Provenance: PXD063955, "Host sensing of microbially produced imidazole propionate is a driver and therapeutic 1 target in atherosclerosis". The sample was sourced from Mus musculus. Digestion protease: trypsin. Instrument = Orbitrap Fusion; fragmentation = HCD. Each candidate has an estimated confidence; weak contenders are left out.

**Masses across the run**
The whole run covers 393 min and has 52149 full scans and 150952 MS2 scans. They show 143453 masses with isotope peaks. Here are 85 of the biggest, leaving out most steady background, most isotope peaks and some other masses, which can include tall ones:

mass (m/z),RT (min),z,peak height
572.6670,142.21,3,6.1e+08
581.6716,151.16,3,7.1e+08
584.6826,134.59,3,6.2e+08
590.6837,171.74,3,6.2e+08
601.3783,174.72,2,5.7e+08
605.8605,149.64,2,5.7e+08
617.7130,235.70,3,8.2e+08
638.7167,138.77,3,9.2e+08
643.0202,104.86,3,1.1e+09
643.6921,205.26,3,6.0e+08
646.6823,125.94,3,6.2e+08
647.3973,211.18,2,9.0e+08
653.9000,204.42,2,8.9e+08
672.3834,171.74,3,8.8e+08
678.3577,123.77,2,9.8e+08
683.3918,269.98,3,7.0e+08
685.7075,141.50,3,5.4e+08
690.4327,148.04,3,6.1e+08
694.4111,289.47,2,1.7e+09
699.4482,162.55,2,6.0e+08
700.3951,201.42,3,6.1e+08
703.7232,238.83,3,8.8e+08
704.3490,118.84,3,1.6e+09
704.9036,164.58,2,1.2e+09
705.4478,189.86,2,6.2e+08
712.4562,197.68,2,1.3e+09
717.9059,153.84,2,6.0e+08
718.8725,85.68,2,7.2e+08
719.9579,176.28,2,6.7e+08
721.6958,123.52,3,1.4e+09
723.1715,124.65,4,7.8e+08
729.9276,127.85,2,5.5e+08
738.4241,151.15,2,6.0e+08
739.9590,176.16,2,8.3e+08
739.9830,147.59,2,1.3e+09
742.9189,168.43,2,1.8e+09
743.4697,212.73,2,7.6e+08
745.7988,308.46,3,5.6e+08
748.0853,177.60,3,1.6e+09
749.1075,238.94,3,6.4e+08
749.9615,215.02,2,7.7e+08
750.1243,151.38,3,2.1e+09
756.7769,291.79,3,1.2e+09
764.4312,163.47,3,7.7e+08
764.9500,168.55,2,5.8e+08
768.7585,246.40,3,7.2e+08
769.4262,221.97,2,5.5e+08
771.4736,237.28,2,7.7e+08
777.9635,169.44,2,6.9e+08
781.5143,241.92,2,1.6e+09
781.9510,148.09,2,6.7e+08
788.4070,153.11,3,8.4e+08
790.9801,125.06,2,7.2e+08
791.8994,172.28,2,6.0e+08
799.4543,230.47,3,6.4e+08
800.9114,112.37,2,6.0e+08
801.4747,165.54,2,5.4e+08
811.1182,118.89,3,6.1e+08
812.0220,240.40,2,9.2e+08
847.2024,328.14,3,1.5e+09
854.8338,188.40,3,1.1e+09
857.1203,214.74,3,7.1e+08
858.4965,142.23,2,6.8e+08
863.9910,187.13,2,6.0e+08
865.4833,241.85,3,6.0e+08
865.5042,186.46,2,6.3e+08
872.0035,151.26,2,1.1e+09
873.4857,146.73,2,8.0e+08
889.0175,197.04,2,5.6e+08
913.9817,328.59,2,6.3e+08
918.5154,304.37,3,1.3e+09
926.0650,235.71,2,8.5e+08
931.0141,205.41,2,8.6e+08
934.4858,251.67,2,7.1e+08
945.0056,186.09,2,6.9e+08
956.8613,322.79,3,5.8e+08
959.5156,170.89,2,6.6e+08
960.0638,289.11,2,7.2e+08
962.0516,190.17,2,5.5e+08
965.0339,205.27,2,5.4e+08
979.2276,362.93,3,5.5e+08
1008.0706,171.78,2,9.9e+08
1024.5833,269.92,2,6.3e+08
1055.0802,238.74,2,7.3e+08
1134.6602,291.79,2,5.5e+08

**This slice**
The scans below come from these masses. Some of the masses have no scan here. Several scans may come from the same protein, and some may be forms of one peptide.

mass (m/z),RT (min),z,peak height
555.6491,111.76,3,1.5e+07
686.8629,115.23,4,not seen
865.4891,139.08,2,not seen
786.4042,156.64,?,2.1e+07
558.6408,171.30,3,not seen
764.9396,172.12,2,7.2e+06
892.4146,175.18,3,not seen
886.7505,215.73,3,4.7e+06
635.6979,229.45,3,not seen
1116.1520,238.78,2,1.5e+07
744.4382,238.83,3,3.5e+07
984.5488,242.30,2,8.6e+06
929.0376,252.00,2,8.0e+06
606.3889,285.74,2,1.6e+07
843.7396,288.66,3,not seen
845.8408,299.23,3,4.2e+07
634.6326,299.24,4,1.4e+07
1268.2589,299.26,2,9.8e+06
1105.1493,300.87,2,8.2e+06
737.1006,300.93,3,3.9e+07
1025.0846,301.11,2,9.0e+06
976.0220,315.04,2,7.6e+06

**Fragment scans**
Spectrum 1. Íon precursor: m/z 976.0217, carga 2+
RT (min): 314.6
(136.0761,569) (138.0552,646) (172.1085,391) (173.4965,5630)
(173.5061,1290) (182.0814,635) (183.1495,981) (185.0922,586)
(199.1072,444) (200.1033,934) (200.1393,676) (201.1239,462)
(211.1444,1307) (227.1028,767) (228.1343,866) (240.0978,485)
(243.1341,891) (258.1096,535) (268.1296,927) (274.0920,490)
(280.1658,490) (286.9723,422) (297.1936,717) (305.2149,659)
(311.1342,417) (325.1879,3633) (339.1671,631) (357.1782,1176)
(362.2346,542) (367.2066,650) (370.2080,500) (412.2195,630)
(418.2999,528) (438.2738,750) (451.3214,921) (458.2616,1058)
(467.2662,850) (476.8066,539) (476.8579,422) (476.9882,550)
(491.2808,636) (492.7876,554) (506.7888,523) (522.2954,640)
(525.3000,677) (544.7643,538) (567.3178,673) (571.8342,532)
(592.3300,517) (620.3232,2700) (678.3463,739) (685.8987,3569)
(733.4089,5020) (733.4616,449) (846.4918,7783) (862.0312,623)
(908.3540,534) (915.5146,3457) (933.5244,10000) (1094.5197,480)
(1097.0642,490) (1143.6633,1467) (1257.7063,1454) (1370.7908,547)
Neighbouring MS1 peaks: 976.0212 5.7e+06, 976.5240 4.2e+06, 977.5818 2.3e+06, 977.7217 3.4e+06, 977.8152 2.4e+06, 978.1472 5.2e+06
Best candidate: [+304.2071]-GEELLSPLNLEQAAY
ID confidence: 99%
Source protein: Unconventional myosin-Ic (Myo1c, Q9WTI7)
Fragment annotation: 933.52 -> b6; 846.49 -> b5; 733.41 -> b4; 325.19 -> internal PLN; 915.51 -> b6-H2O; 620.32 -> b3; 1143.66 -> b8; 1257.71 -> b9; 211.14 -> internal PL; 357.18 -> internal NLE; 183.15 -> internal PL-CO; 200.10 -> internal QA; 243.13 -> internal EL; 228.13 -> internal LN; 438.27 -> internal PLNL; 200.14 -> internal LN-CO; 567.32 -> internal PLNLE; 305.21 -> intact tag; 491.28 -> b2; 182.08 -> y1; 339.17 -> internal NLE-H2O; 412.22 -> internal SPLN; 185.09 -> internal SP; 136.08 -> immonium Y; 1370.79 -> b10; 362.23 -> b1; 258.11 -> internal EQ; 592.33 -> a3; 240.10 -> internal EQ-H2O; 201.12 -> internal LS; 172.11 -> internal QA-CO

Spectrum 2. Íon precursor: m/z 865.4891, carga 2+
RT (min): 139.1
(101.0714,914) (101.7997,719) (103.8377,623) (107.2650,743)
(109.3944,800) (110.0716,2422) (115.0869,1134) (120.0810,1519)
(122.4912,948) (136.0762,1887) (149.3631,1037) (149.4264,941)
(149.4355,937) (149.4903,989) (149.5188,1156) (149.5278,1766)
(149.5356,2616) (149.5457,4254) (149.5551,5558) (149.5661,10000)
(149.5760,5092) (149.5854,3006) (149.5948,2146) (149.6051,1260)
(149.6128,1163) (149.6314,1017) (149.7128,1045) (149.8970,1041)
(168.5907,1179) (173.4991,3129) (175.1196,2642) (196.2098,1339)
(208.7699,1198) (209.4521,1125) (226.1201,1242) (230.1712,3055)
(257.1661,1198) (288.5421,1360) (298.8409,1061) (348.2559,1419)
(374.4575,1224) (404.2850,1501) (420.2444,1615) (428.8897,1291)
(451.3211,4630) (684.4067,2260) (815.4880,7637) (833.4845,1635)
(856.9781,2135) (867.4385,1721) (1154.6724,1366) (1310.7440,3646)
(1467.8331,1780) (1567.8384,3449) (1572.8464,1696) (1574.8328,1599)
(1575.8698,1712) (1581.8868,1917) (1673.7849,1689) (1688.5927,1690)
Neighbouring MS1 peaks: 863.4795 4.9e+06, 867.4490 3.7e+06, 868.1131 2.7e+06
Best candidate: no confident match

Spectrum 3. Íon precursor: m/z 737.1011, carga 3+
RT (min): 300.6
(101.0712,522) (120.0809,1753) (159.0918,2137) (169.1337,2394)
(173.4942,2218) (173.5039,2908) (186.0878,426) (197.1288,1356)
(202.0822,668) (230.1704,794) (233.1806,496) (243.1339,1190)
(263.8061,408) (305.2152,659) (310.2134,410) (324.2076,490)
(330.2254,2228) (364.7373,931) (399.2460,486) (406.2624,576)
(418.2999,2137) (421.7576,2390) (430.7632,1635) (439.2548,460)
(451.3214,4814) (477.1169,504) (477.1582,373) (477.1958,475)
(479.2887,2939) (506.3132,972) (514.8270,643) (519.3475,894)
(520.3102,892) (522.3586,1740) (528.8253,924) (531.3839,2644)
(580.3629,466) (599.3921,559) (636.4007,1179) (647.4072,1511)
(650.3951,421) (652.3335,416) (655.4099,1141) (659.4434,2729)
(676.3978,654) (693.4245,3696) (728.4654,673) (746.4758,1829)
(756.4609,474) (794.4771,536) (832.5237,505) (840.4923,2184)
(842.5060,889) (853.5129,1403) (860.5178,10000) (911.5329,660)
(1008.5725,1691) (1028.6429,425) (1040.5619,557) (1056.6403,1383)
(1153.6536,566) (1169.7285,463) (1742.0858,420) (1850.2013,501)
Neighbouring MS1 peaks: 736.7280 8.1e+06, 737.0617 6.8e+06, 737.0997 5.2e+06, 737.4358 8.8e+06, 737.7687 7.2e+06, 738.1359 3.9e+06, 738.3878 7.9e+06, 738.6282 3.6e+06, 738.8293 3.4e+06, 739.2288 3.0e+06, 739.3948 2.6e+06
Best candidate: [+304.2071]-LLQSNPVLEAFGNAK[+304.2071]
ID confidence: 99%
Source protein: Unconventional myosin-Ic (Myo1c, Q9WTI7) (or a close relative)
Fragment annotation: 860.52 -> b5; 451.32 -> y1; 693.42 -> y4; 659.44 -> b3; 531.38 -> b2; 169.13 -> internal PV-CO; 840.49 -> y5; 418.30 -> b1; 746.48 -> b4; 120.08 -> immonium F; 522.36 -> y2; 1056.64 -> b7; 197.13 -> internal PV; 243.13 -> internal LE; 636.40 -> y3; 842.51 -> b5-H2O; 728.47 -> b4-H2O; 202.08 -> internal SN; 911.53 -> y6; 305.22 -> intact tag; 676.40 -> y4-NH3; 1153.65 -> y8; 101.07 -> immonium Q; 832.52 -> a5; 1169.73 -> b8; 439.25 -> internal PVLE; 186.09 -> internal NA; 1028.64 -> a7; 310.21 -> internal PVL

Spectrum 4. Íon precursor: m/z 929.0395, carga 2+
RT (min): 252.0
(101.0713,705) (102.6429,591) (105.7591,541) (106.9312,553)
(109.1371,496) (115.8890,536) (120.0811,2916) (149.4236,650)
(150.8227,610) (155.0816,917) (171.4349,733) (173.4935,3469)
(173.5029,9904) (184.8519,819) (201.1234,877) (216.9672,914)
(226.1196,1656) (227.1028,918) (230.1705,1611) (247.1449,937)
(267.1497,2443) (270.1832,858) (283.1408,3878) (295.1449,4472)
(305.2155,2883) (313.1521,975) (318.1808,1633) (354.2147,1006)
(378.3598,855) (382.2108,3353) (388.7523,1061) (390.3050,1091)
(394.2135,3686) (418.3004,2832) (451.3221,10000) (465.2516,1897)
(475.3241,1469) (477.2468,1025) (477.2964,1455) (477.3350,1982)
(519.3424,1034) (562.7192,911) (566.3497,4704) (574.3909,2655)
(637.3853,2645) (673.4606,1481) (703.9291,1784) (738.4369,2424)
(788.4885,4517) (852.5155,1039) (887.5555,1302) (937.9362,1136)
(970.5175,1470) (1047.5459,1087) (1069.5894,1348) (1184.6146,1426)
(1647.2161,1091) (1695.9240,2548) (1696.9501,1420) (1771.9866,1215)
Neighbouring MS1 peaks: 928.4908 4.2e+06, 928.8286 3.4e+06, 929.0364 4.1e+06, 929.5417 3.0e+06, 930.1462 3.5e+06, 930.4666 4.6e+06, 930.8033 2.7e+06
Best candidate: [+304.2071]-LGVVDVFQEDK[+304.2071]
ID confidence: 99%
Source protein: Leukocyte elastase inhibitor (Serpinb9, O08797)
Fragment annotation: 451.32 -> y1; 566.35 -> y2; 788.49 -> b5; 120.08 -> immonium F; 305.22 -> intact tag; 418.30 -> b1; 574.39 -> b3; 673.46 -> b4; 970.52 -> y5; 475.32 -> b2; 1184.61 -> y7; 1069.59 -> y6; 887.56 -> b6; 390.31 -> a1; 477.25 -> y5-NH3++; 101.07 -> immonium Q

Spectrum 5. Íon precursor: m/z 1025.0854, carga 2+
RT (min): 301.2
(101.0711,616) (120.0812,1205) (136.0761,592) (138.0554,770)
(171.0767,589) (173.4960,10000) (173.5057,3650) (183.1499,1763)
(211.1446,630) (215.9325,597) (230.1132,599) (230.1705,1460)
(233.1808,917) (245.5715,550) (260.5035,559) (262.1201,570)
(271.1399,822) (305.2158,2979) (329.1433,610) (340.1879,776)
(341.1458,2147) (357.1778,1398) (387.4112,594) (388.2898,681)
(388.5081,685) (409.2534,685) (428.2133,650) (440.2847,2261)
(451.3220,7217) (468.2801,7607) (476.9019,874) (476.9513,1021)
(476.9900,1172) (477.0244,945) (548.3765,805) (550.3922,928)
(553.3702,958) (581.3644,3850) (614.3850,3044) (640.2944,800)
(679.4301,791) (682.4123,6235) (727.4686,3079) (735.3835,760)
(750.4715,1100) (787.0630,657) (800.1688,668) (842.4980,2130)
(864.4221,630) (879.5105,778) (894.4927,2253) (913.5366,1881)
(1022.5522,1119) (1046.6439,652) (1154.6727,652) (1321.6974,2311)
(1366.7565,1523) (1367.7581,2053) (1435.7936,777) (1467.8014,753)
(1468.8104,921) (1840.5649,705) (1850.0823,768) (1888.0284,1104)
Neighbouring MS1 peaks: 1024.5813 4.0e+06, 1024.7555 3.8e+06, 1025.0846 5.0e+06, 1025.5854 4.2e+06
Best candidate: not identified
Part of the spectrum fits: [+304.2071]-YITPDQLADLYK[+304.2071], 2+, precursor 1024.58. Ions: 451.32 -> y1; 581.36 -> b2; 614.39 -> y2; 682.41 -> b3; 727.47 -> y3; 842.50 -> y4; 894.49 -> b5; 913.54 -> y5; 1022.55 -> b6; 1154.67 -> y7; 1321.70 -> b9; 1366.76 -> y9; 1467.80 -> y10

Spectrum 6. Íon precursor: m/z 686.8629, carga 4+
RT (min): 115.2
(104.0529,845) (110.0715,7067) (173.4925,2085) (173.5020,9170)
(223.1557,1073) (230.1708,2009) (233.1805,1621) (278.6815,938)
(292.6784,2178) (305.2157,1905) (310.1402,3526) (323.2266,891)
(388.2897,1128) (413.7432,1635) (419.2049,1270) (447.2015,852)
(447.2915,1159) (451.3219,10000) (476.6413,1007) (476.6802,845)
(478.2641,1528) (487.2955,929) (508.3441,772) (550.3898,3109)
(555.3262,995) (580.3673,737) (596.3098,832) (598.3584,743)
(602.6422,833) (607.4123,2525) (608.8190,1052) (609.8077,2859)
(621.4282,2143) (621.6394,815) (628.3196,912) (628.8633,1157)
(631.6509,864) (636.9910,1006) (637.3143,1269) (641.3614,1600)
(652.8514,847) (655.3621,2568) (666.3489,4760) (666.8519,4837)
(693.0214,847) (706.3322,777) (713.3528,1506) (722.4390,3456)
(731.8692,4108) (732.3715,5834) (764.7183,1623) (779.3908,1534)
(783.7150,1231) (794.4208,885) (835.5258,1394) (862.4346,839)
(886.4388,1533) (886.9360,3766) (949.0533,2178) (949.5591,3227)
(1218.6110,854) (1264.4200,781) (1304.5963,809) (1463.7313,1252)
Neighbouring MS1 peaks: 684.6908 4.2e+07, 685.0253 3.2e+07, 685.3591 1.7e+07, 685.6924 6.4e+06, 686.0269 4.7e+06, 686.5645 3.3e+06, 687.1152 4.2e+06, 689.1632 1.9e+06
Best candidate: [+304.2071]-AANREENEIMPPDHLN[+0.9840]GVK[+304.2071] with an M+1 precursor
ID confidence: 75%
Source protein: 45 kDa calcium-binding protein (Sdf4, Q61112), if the peptide is right
Fragment annotation: 451.32 -> y1; 110.07 -> immonium H; 732.37 -> b10++ isotope; 666.85 -> b9++ isotope; 666.35 -> b9++; 731.87 -> b10++; 886.94 -> b13++ isotope; 310.14 -> internal PPD; 722.44 -> y4; 550.39 -> y2; 609.81 -> b8++; 607.41 -> y3; 305.22 -> intact tag; 641.36 -> y9++; 886.44 -> b13++; 835.53 -> y5; 447.29 -> b2; 1218.61 -> b8; 447.20 -> internal PPDH; 104.05 -> immonium M

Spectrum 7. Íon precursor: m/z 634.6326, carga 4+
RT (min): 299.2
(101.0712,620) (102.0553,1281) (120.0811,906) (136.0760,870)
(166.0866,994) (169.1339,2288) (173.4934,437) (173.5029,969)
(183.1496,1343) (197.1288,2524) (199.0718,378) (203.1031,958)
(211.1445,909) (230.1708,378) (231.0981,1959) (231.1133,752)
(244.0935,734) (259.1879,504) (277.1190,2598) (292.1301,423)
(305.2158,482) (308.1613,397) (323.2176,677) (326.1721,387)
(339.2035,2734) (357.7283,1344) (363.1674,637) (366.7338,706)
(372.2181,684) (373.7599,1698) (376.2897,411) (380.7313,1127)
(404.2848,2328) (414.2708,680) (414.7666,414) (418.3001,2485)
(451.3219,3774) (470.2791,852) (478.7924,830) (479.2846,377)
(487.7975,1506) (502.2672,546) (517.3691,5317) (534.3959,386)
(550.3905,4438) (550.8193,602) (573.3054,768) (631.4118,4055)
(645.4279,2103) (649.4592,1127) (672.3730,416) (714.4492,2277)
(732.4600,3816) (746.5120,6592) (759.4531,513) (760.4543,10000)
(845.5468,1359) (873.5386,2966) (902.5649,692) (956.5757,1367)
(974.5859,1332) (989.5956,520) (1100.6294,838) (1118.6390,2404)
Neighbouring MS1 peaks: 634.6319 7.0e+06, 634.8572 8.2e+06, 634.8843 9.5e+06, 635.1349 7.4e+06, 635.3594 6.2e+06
Best candidate: [+304.2071]-VLQSLGSEPIQYAVPVVK[+304.2071]
ID confidence: 99%
Source protein: Unconventional myosin-Ic (Myo1c, Q9WTI7)
Fragment annotation: 746.51 -> y4; 517.37 -> b2; 550.39 -> y2; 732.46 -> b4; 451.32 -> y1; 339.20 -> internal PIQ; 197.13 -> internal VP; 1118.64 -> b8; 404.28 -> b1; 169.13 -> internal VP-CO; 714.45 -> b4-H2O; 645.43 -> b3; 373.76 -> y4++; 845.55 -> b5; 183.15 -> internal PI-CO; 102.06 -> immonium E; 649.46 -> y3; 211.14 -> internal PI; 136.08 -> immonium Y; 1100.63 -> b8-H2O; 573.31 -> internal PIQYA; 902.56 -> b6; 363.17 -> internal QYA; 101.07 -> immonium Q; 502.27 -> internal PIQY; 989.60 -> b7; 305.22 -> intact tag; 292.13 -> internal QY; 672.37 -> internal PIQYAV; 376.29 -> a1

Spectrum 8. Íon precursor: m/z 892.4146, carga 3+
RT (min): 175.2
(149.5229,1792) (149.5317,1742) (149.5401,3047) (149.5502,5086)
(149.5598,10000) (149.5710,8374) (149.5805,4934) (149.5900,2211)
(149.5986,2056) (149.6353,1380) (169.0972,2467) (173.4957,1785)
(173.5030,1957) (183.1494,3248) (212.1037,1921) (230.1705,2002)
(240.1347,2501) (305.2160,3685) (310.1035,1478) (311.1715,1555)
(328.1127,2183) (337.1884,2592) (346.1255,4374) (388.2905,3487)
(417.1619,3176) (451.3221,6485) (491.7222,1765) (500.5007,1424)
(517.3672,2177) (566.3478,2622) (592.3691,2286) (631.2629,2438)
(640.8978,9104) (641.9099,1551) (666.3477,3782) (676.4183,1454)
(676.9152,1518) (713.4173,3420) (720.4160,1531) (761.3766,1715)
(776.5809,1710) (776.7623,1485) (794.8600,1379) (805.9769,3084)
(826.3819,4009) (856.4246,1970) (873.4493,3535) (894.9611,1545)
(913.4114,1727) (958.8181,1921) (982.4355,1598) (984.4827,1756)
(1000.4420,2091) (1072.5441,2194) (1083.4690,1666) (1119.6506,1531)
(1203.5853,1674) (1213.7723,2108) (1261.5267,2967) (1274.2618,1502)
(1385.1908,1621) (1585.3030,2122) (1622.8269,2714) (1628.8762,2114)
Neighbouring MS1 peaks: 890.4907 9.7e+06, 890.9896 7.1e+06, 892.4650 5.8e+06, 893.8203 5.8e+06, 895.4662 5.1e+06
Best candidate: [+304.2071]-ETMC[+57.0215]SSM[+15.9949]NPIMAQC[+57.0215]FDK[+304.2071] with an M+1 precursor
ID confidence: 99%
Source protein: Unconventional myosin-Ic (Myo1c, Q9WTI7)
Fragment annotation: 451.32 -> y1; 826.38 -> b4; 666.35 -> b3; 305.22 -> intact tag; 873.45 -> y4; 713.42 -> y3; 1261.53 -> b8; 566.35 -> y2; 1072.54 -> y6; 1000.44 -> b6; 856.42 -> y4-NH3; 984.48 -> y5-NH3; 913.41 -> b5; 1203.59 -> y7; 982.44 -> b6-H2O

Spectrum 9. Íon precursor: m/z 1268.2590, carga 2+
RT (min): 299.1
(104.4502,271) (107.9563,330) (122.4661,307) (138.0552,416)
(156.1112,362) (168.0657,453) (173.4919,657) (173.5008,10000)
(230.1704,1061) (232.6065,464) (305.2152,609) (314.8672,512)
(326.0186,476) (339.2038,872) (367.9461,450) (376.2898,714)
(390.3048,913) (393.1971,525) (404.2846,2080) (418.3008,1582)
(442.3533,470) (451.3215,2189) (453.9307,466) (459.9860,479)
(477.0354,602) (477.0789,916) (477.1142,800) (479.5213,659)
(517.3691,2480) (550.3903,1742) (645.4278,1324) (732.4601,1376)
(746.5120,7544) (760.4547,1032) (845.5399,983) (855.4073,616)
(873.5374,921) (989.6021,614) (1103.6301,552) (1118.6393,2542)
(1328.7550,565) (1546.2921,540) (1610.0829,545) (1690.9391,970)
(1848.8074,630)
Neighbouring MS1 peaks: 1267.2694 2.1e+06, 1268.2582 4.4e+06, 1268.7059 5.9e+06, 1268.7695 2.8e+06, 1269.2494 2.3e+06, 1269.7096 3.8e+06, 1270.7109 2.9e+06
Same neutral mass as scan 7, at another charge and at about the same time. The peaks in common include that scan's b3, b4, b5, b7, b8, y1, y2 and y4.
Best candidate: [+304.2071]-VLQSLGSEPIQYAVPVVK[+304.2071]
ID confidence: 99%
Source protein: Unconventional myosin-Ic (Myo1c, Q9WTI7)
Fragment annotation: 746.51 -> y4; 1118.64 -> b8; 517.37 -> b2; 451.32 -> y1; 404.28 -> b1; 550.39 -> y2; 732.46 -> b4; 645.43 -> b3; 845.54 -> b5; 1690.94 -> b13; 339.20 -> internal PIQ; 376.29 -> a1; 989.60 -> b7; 305.22 -> intact tag

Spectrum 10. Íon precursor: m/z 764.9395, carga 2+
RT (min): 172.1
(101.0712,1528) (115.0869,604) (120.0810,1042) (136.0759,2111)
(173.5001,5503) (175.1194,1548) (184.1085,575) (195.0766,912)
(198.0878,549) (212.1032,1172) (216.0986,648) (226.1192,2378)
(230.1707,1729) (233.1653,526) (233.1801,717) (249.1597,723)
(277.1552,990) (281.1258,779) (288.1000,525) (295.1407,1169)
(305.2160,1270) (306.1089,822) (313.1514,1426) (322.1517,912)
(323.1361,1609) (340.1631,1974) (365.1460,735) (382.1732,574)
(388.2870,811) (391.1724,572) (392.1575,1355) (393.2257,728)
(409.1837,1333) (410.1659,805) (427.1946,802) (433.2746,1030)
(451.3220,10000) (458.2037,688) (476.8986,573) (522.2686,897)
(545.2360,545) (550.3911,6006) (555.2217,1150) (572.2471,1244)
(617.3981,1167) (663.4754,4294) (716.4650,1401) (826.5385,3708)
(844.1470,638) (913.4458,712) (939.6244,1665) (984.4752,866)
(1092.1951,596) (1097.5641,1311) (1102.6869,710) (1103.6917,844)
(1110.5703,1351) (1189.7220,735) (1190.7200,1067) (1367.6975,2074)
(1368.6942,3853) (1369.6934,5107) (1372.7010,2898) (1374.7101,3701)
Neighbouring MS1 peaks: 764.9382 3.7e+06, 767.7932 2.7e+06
Best candidate: NPQSYLYLVK[+304.2071]
ID confidence: 99%
Source protein: Unconventional myosin-Ic (Myo1c, Q9WTI7)
Fragment annotation: 451.32 -> y1; 550.39 -> y2; 663.48 -> y3; 826.54 -> y4; 136.08 -> immonium Y; 340.16 -> b3; 939.62 -> y5; 323.14 -> b3-NH3; 101.07 -> immonium Q; 313.15 -> internal PQS; 409.18 -> b4-H2O; 305.22 -> intact tag; 572.25 -> b5-H2O; 212.10 -> b2; 295.14 -> internal PQS-H2O; 1190.72 -> y7 isotope; 195.08 -> b2-NH3; 322.15 -> b3-H2O; 1103.69 -> y6 isotope; 410.17 -> b4-NH3; 427.19 -> b4; 1189.72 -> y7; 1102.69 -> y6; 184.11 -> a2

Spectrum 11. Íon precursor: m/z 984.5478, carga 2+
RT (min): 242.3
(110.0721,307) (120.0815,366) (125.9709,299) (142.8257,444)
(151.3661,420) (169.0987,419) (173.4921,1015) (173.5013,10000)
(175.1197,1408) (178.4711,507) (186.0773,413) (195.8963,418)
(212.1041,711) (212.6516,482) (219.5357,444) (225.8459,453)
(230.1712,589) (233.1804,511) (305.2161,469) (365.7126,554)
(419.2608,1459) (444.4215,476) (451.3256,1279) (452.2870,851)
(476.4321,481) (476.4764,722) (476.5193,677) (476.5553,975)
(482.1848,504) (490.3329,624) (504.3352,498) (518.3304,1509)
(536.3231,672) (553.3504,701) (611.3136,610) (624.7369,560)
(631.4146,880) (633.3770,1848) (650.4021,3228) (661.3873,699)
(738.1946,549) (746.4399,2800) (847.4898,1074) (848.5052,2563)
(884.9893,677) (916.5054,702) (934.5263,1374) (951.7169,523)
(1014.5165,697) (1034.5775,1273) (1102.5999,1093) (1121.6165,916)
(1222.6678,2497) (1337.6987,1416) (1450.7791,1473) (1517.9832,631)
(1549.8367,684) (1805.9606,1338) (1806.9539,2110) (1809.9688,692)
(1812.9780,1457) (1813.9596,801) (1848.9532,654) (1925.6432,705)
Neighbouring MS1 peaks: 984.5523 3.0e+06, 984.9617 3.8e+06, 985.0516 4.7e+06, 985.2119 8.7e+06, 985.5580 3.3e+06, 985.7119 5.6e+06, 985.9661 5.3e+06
Best candidate: [+304.2071]-NVLDTSWPTPPPALR
ID confidence: 99%
Source protein: Unconventional myosin-Ic (Myo1c, Q9WTI7)
Fragment annotation: 650.40 -> y6; 746.44 -> b4; 848.51 -> y8; 1222.67 -> y11; 633.38 -> y6-NH3; 518.33 -> b2; 1450.78 -> y13; 419.26 -> b1; 1337.70 -> y12; 175.12 -> y1; 934.53 -> b6; 1034.58 -> y9; 1102.60 -> b7-H2O; 847.49 -> b5; 1121.62 -> y10; 631.41 -> b3; 916.51 -> b6-H2O; 553.35 -> y5; 1549.84 -> y14; 536.32 -> y5-NH3; 490.33 -> a2; 305.22 -> intact tag; 169.10 -> internal PA

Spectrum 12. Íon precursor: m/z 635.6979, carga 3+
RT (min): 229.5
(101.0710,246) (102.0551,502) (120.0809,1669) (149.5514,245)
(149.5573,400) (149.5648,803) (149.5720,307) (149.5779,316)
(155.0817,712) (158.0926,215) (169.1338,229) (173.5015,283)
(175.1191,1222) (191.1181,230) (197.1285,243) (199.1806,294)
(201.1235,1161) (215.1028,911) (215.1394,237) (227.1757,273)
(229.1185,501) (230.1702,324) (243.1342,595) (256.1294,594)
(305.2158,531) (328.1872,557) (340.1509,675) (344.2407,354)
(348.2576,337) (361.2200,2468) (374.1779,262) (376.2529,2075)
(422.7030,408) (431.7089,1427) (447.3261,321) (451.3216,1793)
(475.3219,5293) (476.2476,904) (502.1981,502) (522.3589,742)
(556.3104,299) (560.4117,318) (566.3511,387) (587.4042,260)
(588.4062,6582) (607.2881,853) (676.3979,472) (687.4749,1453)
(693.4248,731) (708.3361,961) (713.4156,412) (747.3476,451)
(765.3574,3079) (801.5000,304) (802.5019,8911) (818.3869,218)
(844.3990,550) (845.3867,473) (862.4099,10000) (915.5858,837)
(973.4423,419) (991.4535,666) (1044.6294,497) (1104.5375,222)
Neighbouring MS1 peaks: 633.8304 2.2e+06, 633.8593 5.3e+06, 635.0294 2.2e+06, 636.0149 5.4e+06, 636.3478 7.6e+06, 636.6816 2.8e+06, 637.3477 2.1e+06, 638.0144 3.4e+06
Against scan 3, this peptide measures about 304.21 Da lighter. Shared peaks include that scan's y1, y2 and y4. Moved by the same mass: that scan's b2 to 227.18, b5 to 556.31.
Best candidate: LLQSNPVLEAFGNAK[+304.2071]
ID confidence: 70%
Source protein: Unconventional myosin-Ic (Myo1c, Q9WTI7) (or a close relative), if the peptide is right
Fragment annotation: 451.32 -> y1; 120.08 -> immonium F; 522.36 -> y2; 693.42 -> y4; 305.22 -> intact tag; 102.06 -> immonium E; 676.40 -> y4-NH3; 556.31 -> b5; 199.18 -> a2; 227.18 -> b2; 101.07 -> immonium Q

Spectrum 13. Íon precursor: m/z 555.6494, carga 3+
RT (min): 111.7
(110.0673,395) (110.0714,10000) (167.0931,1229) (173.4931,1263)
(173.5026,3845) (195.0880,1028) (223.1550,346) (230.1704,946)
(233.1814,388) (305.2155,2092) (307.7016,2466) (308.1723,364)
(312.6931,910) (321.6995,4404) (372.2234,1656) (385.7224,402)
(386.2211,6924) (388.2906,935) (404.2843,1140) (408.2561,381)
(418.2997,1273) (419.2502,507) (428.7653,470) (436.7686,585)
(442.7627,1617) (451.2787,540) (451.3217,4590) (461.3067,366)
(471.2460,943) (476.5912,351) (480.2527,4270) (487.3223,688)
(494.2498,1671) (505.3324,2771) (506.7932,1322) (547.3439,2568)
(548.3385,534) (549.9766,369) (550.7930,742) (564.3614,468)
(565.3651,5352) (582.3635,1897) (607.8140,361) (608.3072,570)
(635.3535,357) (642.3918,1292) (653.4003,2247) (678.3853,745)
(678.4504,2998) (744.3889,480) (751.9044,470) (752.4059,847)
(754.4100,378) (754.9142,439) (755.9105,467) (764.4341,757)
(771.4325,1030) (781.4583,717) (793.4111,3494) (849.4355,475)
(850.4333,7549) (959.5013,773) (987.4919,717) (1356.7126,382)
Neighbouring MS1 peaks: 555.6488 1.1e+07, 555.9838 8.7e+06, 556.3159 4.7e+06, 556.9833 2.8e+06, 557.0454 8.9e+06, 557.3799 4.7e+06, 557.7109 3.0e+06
Best candidate: [+304.2071]-LEMDGHLNK[+304.2071]
ID confidence: 99%
Source protein: 45 kDa calcium-binding protein (Sdf4, Q61112)
Fragment annotation: 110.07 -> immonium H; 850.43 -> b5; 565.37 -> y2; 451.32 -> y1; 793.41 -> b4; 678.45 -> y3; 547.34 -> b2; 305.22 -> intact tag; 494.25 -> b6++; 418.30 -> b1; 167.09 -> internal GH-CO; 195.09 -> internal GH; 959.50 -> a6; 678.39 -> b3; 550.79 -> b7++; 987.49 -> b6; 436.77 -> y5++; 548.34 -> y2-NH3; 408.26 -> y4++; 549.98 -> prec-NH3+++; 308.17 -> internal GHL; 607.81 -> b8++
Probable second peptide in the scan: [+304.2071]-VTHELQAMK[+304.2071], 3+, precursor 555.66. Ions: 505.33 -> b2; 582.36 -> y2; 642.39 -> b3; 653.40 -> y3; 771.43 -> b4; 781.46 -> y4

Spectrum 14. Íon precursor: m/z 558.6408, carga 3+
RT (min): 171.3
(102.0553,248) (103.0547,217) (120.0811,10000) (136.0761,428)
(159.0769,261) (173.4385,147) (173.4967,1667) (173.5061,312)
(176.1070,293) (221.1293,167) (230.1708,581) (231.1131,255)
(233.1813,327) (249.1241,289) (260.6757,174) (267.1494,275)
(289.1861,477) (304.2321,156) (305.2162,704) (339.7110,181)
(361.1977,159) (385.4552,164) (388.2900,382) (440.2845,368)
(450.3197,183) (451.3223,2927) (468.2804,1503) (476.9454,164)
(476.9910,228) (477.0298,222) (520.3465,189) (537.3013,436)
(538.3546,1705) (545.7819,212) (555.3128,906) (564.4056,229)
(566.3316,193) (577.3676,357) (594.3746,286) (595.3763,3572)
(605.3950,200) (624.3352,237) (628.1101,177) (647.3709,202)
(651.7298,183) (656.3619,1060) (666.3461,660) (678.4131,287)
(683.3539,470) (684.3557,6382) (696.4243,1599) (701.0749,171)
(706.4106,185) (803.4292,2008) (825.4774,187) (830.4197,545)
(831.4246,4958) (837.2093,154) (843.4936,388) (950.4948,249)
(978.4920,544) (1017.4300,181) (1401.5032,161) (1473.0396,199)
Best candidate: [+304.2071]-YSEFFTGSK[+304.2071]
ID confidence: 99%
Source protein: 45 kDa calcium-binding protein (Sdf4, Q61112)
Fragment annotation: 120.08 -> immonium F; 684.36 -> b3; 831.42 -> b4; 595.38 -> y3; 451.32 -> y1; 803.43 -> a4; 538.35 -> y2; 696.42 -> y4; 468.28 -> b1; 656.36 -> a3; 555.31 -> b2; 305.22 -> intact tag; 666.35 -> b3-H2O; 978.49 -> b5; 289.19 -> y3-H2O++; 537.30 -> b2-H2O; 136.08 -> immonium Y; 843.49 -> y5; 440.28 -> a1; 577.37 -> y3-H2O; 249.12 -> internal FT; 678.41 -> y4-H2O; 159.08 -> internal TG; 231.11 -> internal FT-H2O; 950.49 -> a5; 102.06 -> immonium E; 520.35 -> y2-H2O; 825.48 -> y5-H2O; 339.71 -> y4-H2O++; 260.68 -> y2-H2O++; 221.13 -> internal FT-CO

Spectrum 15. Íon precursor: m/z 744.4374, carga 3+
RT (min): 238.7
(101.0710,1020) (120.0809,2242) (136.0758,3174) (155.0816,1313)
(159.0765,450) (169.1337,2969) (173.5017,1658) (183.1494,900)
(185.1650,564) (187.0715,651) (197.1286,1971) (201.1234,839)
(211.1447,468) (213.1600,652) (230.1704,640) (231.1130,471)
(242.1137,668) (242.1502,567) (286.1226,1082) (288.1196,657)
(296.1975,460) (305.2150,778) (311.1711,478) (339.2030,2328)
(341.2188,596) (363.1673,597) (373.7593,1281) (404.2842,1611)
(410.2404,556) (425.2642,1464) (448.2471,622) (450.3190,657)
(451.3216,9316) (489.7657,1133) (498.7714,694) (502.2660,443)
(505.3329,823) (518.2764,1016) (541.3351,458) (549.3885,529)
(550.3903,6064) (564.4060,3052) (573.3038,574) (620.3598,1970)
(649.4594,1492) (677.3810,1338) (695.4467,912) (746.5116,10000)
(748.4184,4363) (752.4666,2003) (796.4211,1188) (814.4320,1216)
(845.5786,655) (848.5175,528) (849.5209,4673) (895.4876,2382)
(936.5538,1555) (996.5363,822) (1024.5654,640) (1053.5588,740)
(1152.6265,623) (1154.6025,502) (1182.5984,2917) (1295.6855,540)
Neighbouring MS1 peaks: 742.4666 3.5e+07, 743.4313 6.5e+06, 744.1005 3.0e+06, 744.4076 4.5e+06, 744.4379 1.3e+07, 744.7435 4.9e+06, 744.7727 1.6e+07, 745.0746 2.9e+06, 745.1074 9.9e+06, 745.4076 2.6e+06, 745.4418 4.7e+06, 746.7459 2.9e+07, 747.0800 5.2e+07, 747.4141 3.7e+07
Relative to scan 7, this peptide measures about 304.21 Da lighter. Recurring here: that scan's y1, y2, y3, y4 and y4++. Moved by the same mass: scan 7's b2 to 213.16, b3 to 341.22, b5 to 541.34, b8 to 814.43.
Best candidate: VLQSLGSEPIQYAVPVVK[+304.2071]
ID confidence: 99%
Source protein: Unconventional myosin-Ic (Myo1c, Q9WTI7)
Fragment annotation: 746.51 -> y4; 451.32 -> y1; 550.39 -> y2; 136.08 -> immonium Y; 339.20 -> internal PIQ; 649.46 -> y3; 373.76 -> y4++; 814.43 -> b8; 796.42 -> b8-H2O; 101.07 -> immonium Q; 305.22 -> intact tag; 845.58 -> y5; 213.16 -> b2; 1024.57 -> b10; 1152.63 -> b11; 363.17 -> internal QYA; 341.22 -> b3; 573.30 -> internal PIQYA; 185.17 -> a2; 410.24 -> b4-H2O; 296.20 -> internal VPV; 541.34 -> b5; 502.27 -> internal PIQY

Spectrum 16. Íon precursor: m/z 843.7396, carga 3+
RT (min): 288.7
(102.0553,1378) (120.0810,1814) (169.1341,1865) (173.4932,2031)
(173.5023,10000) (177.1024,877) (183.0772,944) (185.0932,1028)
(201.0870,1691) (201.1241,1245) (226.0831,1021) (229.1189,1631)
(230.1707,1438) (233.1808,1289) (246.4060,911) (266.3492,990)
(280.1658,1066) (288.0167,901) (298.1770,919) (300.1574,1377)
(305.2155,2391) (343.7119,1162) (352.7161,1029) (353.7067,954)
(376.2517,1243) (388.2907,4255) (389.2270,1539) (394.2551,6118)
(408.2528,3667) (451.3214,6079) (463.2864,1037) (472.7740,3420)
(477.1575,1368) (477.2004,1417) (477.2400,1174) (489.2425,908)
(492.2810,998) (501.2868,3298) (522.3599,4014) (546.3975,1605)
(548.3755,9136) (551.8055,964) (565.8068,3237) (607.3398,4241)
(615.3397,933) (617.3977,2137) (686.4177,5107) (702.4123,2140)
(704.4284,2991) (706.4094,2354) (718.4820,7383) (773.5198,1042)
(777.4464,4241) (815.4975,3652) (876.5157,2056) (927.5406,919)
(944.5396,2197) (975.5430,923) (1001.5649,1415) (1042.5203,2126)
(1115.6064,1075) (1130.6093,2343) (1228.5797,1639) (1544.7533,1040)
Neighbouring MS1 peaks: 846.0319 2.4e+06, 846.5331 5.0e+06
Best candidate: none found

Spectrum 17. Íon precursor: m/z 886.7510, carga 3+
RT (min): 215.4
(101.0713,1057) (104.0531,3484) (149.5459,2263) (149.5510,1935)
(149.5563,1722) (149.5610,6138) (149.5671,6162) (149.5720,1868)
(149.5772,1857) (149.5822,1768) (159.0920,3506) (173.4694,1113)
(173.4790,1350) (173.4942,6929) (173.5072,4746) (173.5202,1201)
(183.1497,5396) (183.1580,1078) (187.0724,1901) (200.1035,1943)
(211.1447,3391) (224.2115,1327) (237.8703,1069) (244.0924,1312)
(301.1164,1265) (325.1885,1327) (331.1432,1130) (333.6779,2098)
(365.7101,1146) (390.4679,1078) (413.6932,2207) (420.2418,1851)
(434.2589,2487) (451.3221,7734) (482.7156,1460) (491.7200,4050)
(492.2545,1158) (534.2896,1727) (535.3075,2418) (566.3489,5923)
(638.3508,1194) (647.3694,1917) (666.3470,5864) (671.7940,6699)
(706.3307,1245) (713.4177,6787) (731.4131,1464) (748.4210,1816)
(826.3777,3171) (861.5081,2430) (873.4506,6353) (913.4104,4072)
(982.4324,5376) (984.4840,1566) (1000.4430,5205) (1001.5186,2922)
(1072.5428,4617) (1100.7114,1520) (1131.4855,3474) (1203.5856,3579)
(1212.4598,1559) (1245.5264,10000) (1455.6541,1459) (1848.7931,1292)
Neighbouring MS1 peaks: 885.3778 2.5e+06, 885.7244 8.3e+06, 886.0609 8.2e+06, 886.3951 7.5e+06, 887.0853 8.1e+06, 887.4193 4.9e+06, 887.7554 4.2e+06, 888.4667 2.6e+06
Best candidate: [+304.2071]-ETMC[+57.0215]SSMNPIMAQC[+57.0215]FDK[+304.2071]
ID confidence: 99%
Source protein: Unconventional myosin-Ic (Myo1c, Q9WTI7)
Fragment annotation: 1245.53 -> b8; 451.32 -> y1; 713.42 -> y3; 873.45 -> y4; 566.35 -> y2; 666.35 -> b3; 183.15 -> internal PI-CO; 982.43 -> b6-H2O; 1000.44 -> b6; 1072.54 -> y6; 913.41 -> b5; 1203.59 -> y7; 104.05 -> immonium M; 1131.49 -> b7; 211.14 -> internal PI; 826.38 -> b4; 434.26 -> b1; 535.31 -> b2; 200.10 -> internal AQ; 984.48 -> y5-NH3; 1455.65 -> b10; 325.19 -> internal NPI; 638.35 -> a3; 492.25 -> y5-H2O++; 331.14 -> internal MAQ; 101.07 -> immonium Q

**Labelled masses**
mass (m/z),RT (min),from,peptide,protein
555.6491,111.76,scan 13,[+304.2071]-LEMDGHLNK[+304.2071],Sdf4
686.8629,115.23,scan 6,[+304.2071]-AANREENEIMPPDHLN[+0.9840]GVK[+304.2071] with an M+1 precursor (uncertain),"Sdf4, if the peptide is right"
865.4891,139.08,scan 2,unassigned,-
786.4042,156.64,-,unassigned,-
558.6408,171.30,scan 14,[+304.2071]-YSEFFTGSK[+304.2071],Sdf4
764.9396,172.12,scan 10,NPQSYLYLVK[+304.2071],Myo1c
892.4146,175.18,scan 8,[+304.2071]-ETMC[+57.0215]SSM[+15.9949]NPIMAQC[+57.0215]FDK[+304.2071] with an M+1 precursor,Myo1c
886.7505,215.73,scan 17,[+304.2071]-ETMC[+57.0215]SSMNPIMAQC[+57.0215]FDK[+304.2071],Myo1c
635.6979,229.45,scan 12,LLQSNPVLEAFGNAK[+304.2071] (uncertain),"Myo1c (or a close relative), if the peptide is right"
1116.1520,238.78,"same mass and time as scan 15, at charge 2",VLQSLGSEPIQYAVPVVK[+304.2071],Myo1c
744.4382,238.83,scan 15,VLQSLGSEPIQYAVPVVK[+304.2071],Myo1c
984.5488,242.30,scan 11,[+304.2071]-NVLDTSWPTPPPALR,Myo1c
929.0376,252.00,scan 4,[+304.2071]-LGVVDVFQEDK[+304.2071],Serpinb9
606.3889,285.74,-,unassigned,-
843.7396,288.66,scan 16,unassigned,-
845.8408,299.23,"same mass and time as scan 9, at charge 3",[+304.2071]-VLQSLGSEPIQYAVPVVK[+304.2071],Myo1c
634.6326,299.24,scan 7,[+304.2071]-VLQSLGSEPIQYAVPVVK[+304.2071],Myo1c
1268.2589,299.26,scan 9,[+304.2071]-VLQSLGSEPIQYAVPVVK[+304.2071],Myo1c
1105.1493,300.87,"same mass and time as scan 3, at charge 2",[+304.2071]-LLQSNPVLEAFGNAK[+304.2071],Myo1c (or a close relative)
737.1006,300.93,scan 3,[+304.2071]-LLQSNPVLEAFGNAK[+304.2071],Myo1c (or a close relative)
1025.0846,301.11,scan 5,unassigned,-
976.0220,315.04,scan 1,[+304.2071]-GEELLSPLNLEQAAY,Myo1c

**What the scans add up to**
- Scans 1, 3, 7, 8, 9, 10, 11, 15 and 17: 6 peptides of Unconventional myosin-Ic (Myo1c, Q9WTI7). These scans cover residues 174-188, 260-269, 362-376, 572-588, 827-841 and 910-927 of its 1063 residues. 1 of the peptides could also come from a close relative. Scan 12 may belong here too.
- Scans 13 and 14: 2 peptides of 45 kDa calcium-binding protein (Sdf4, Q61112). These scans cover residues 66-74 and 341-349 of its 361 residues. Scan 6 may belong here too.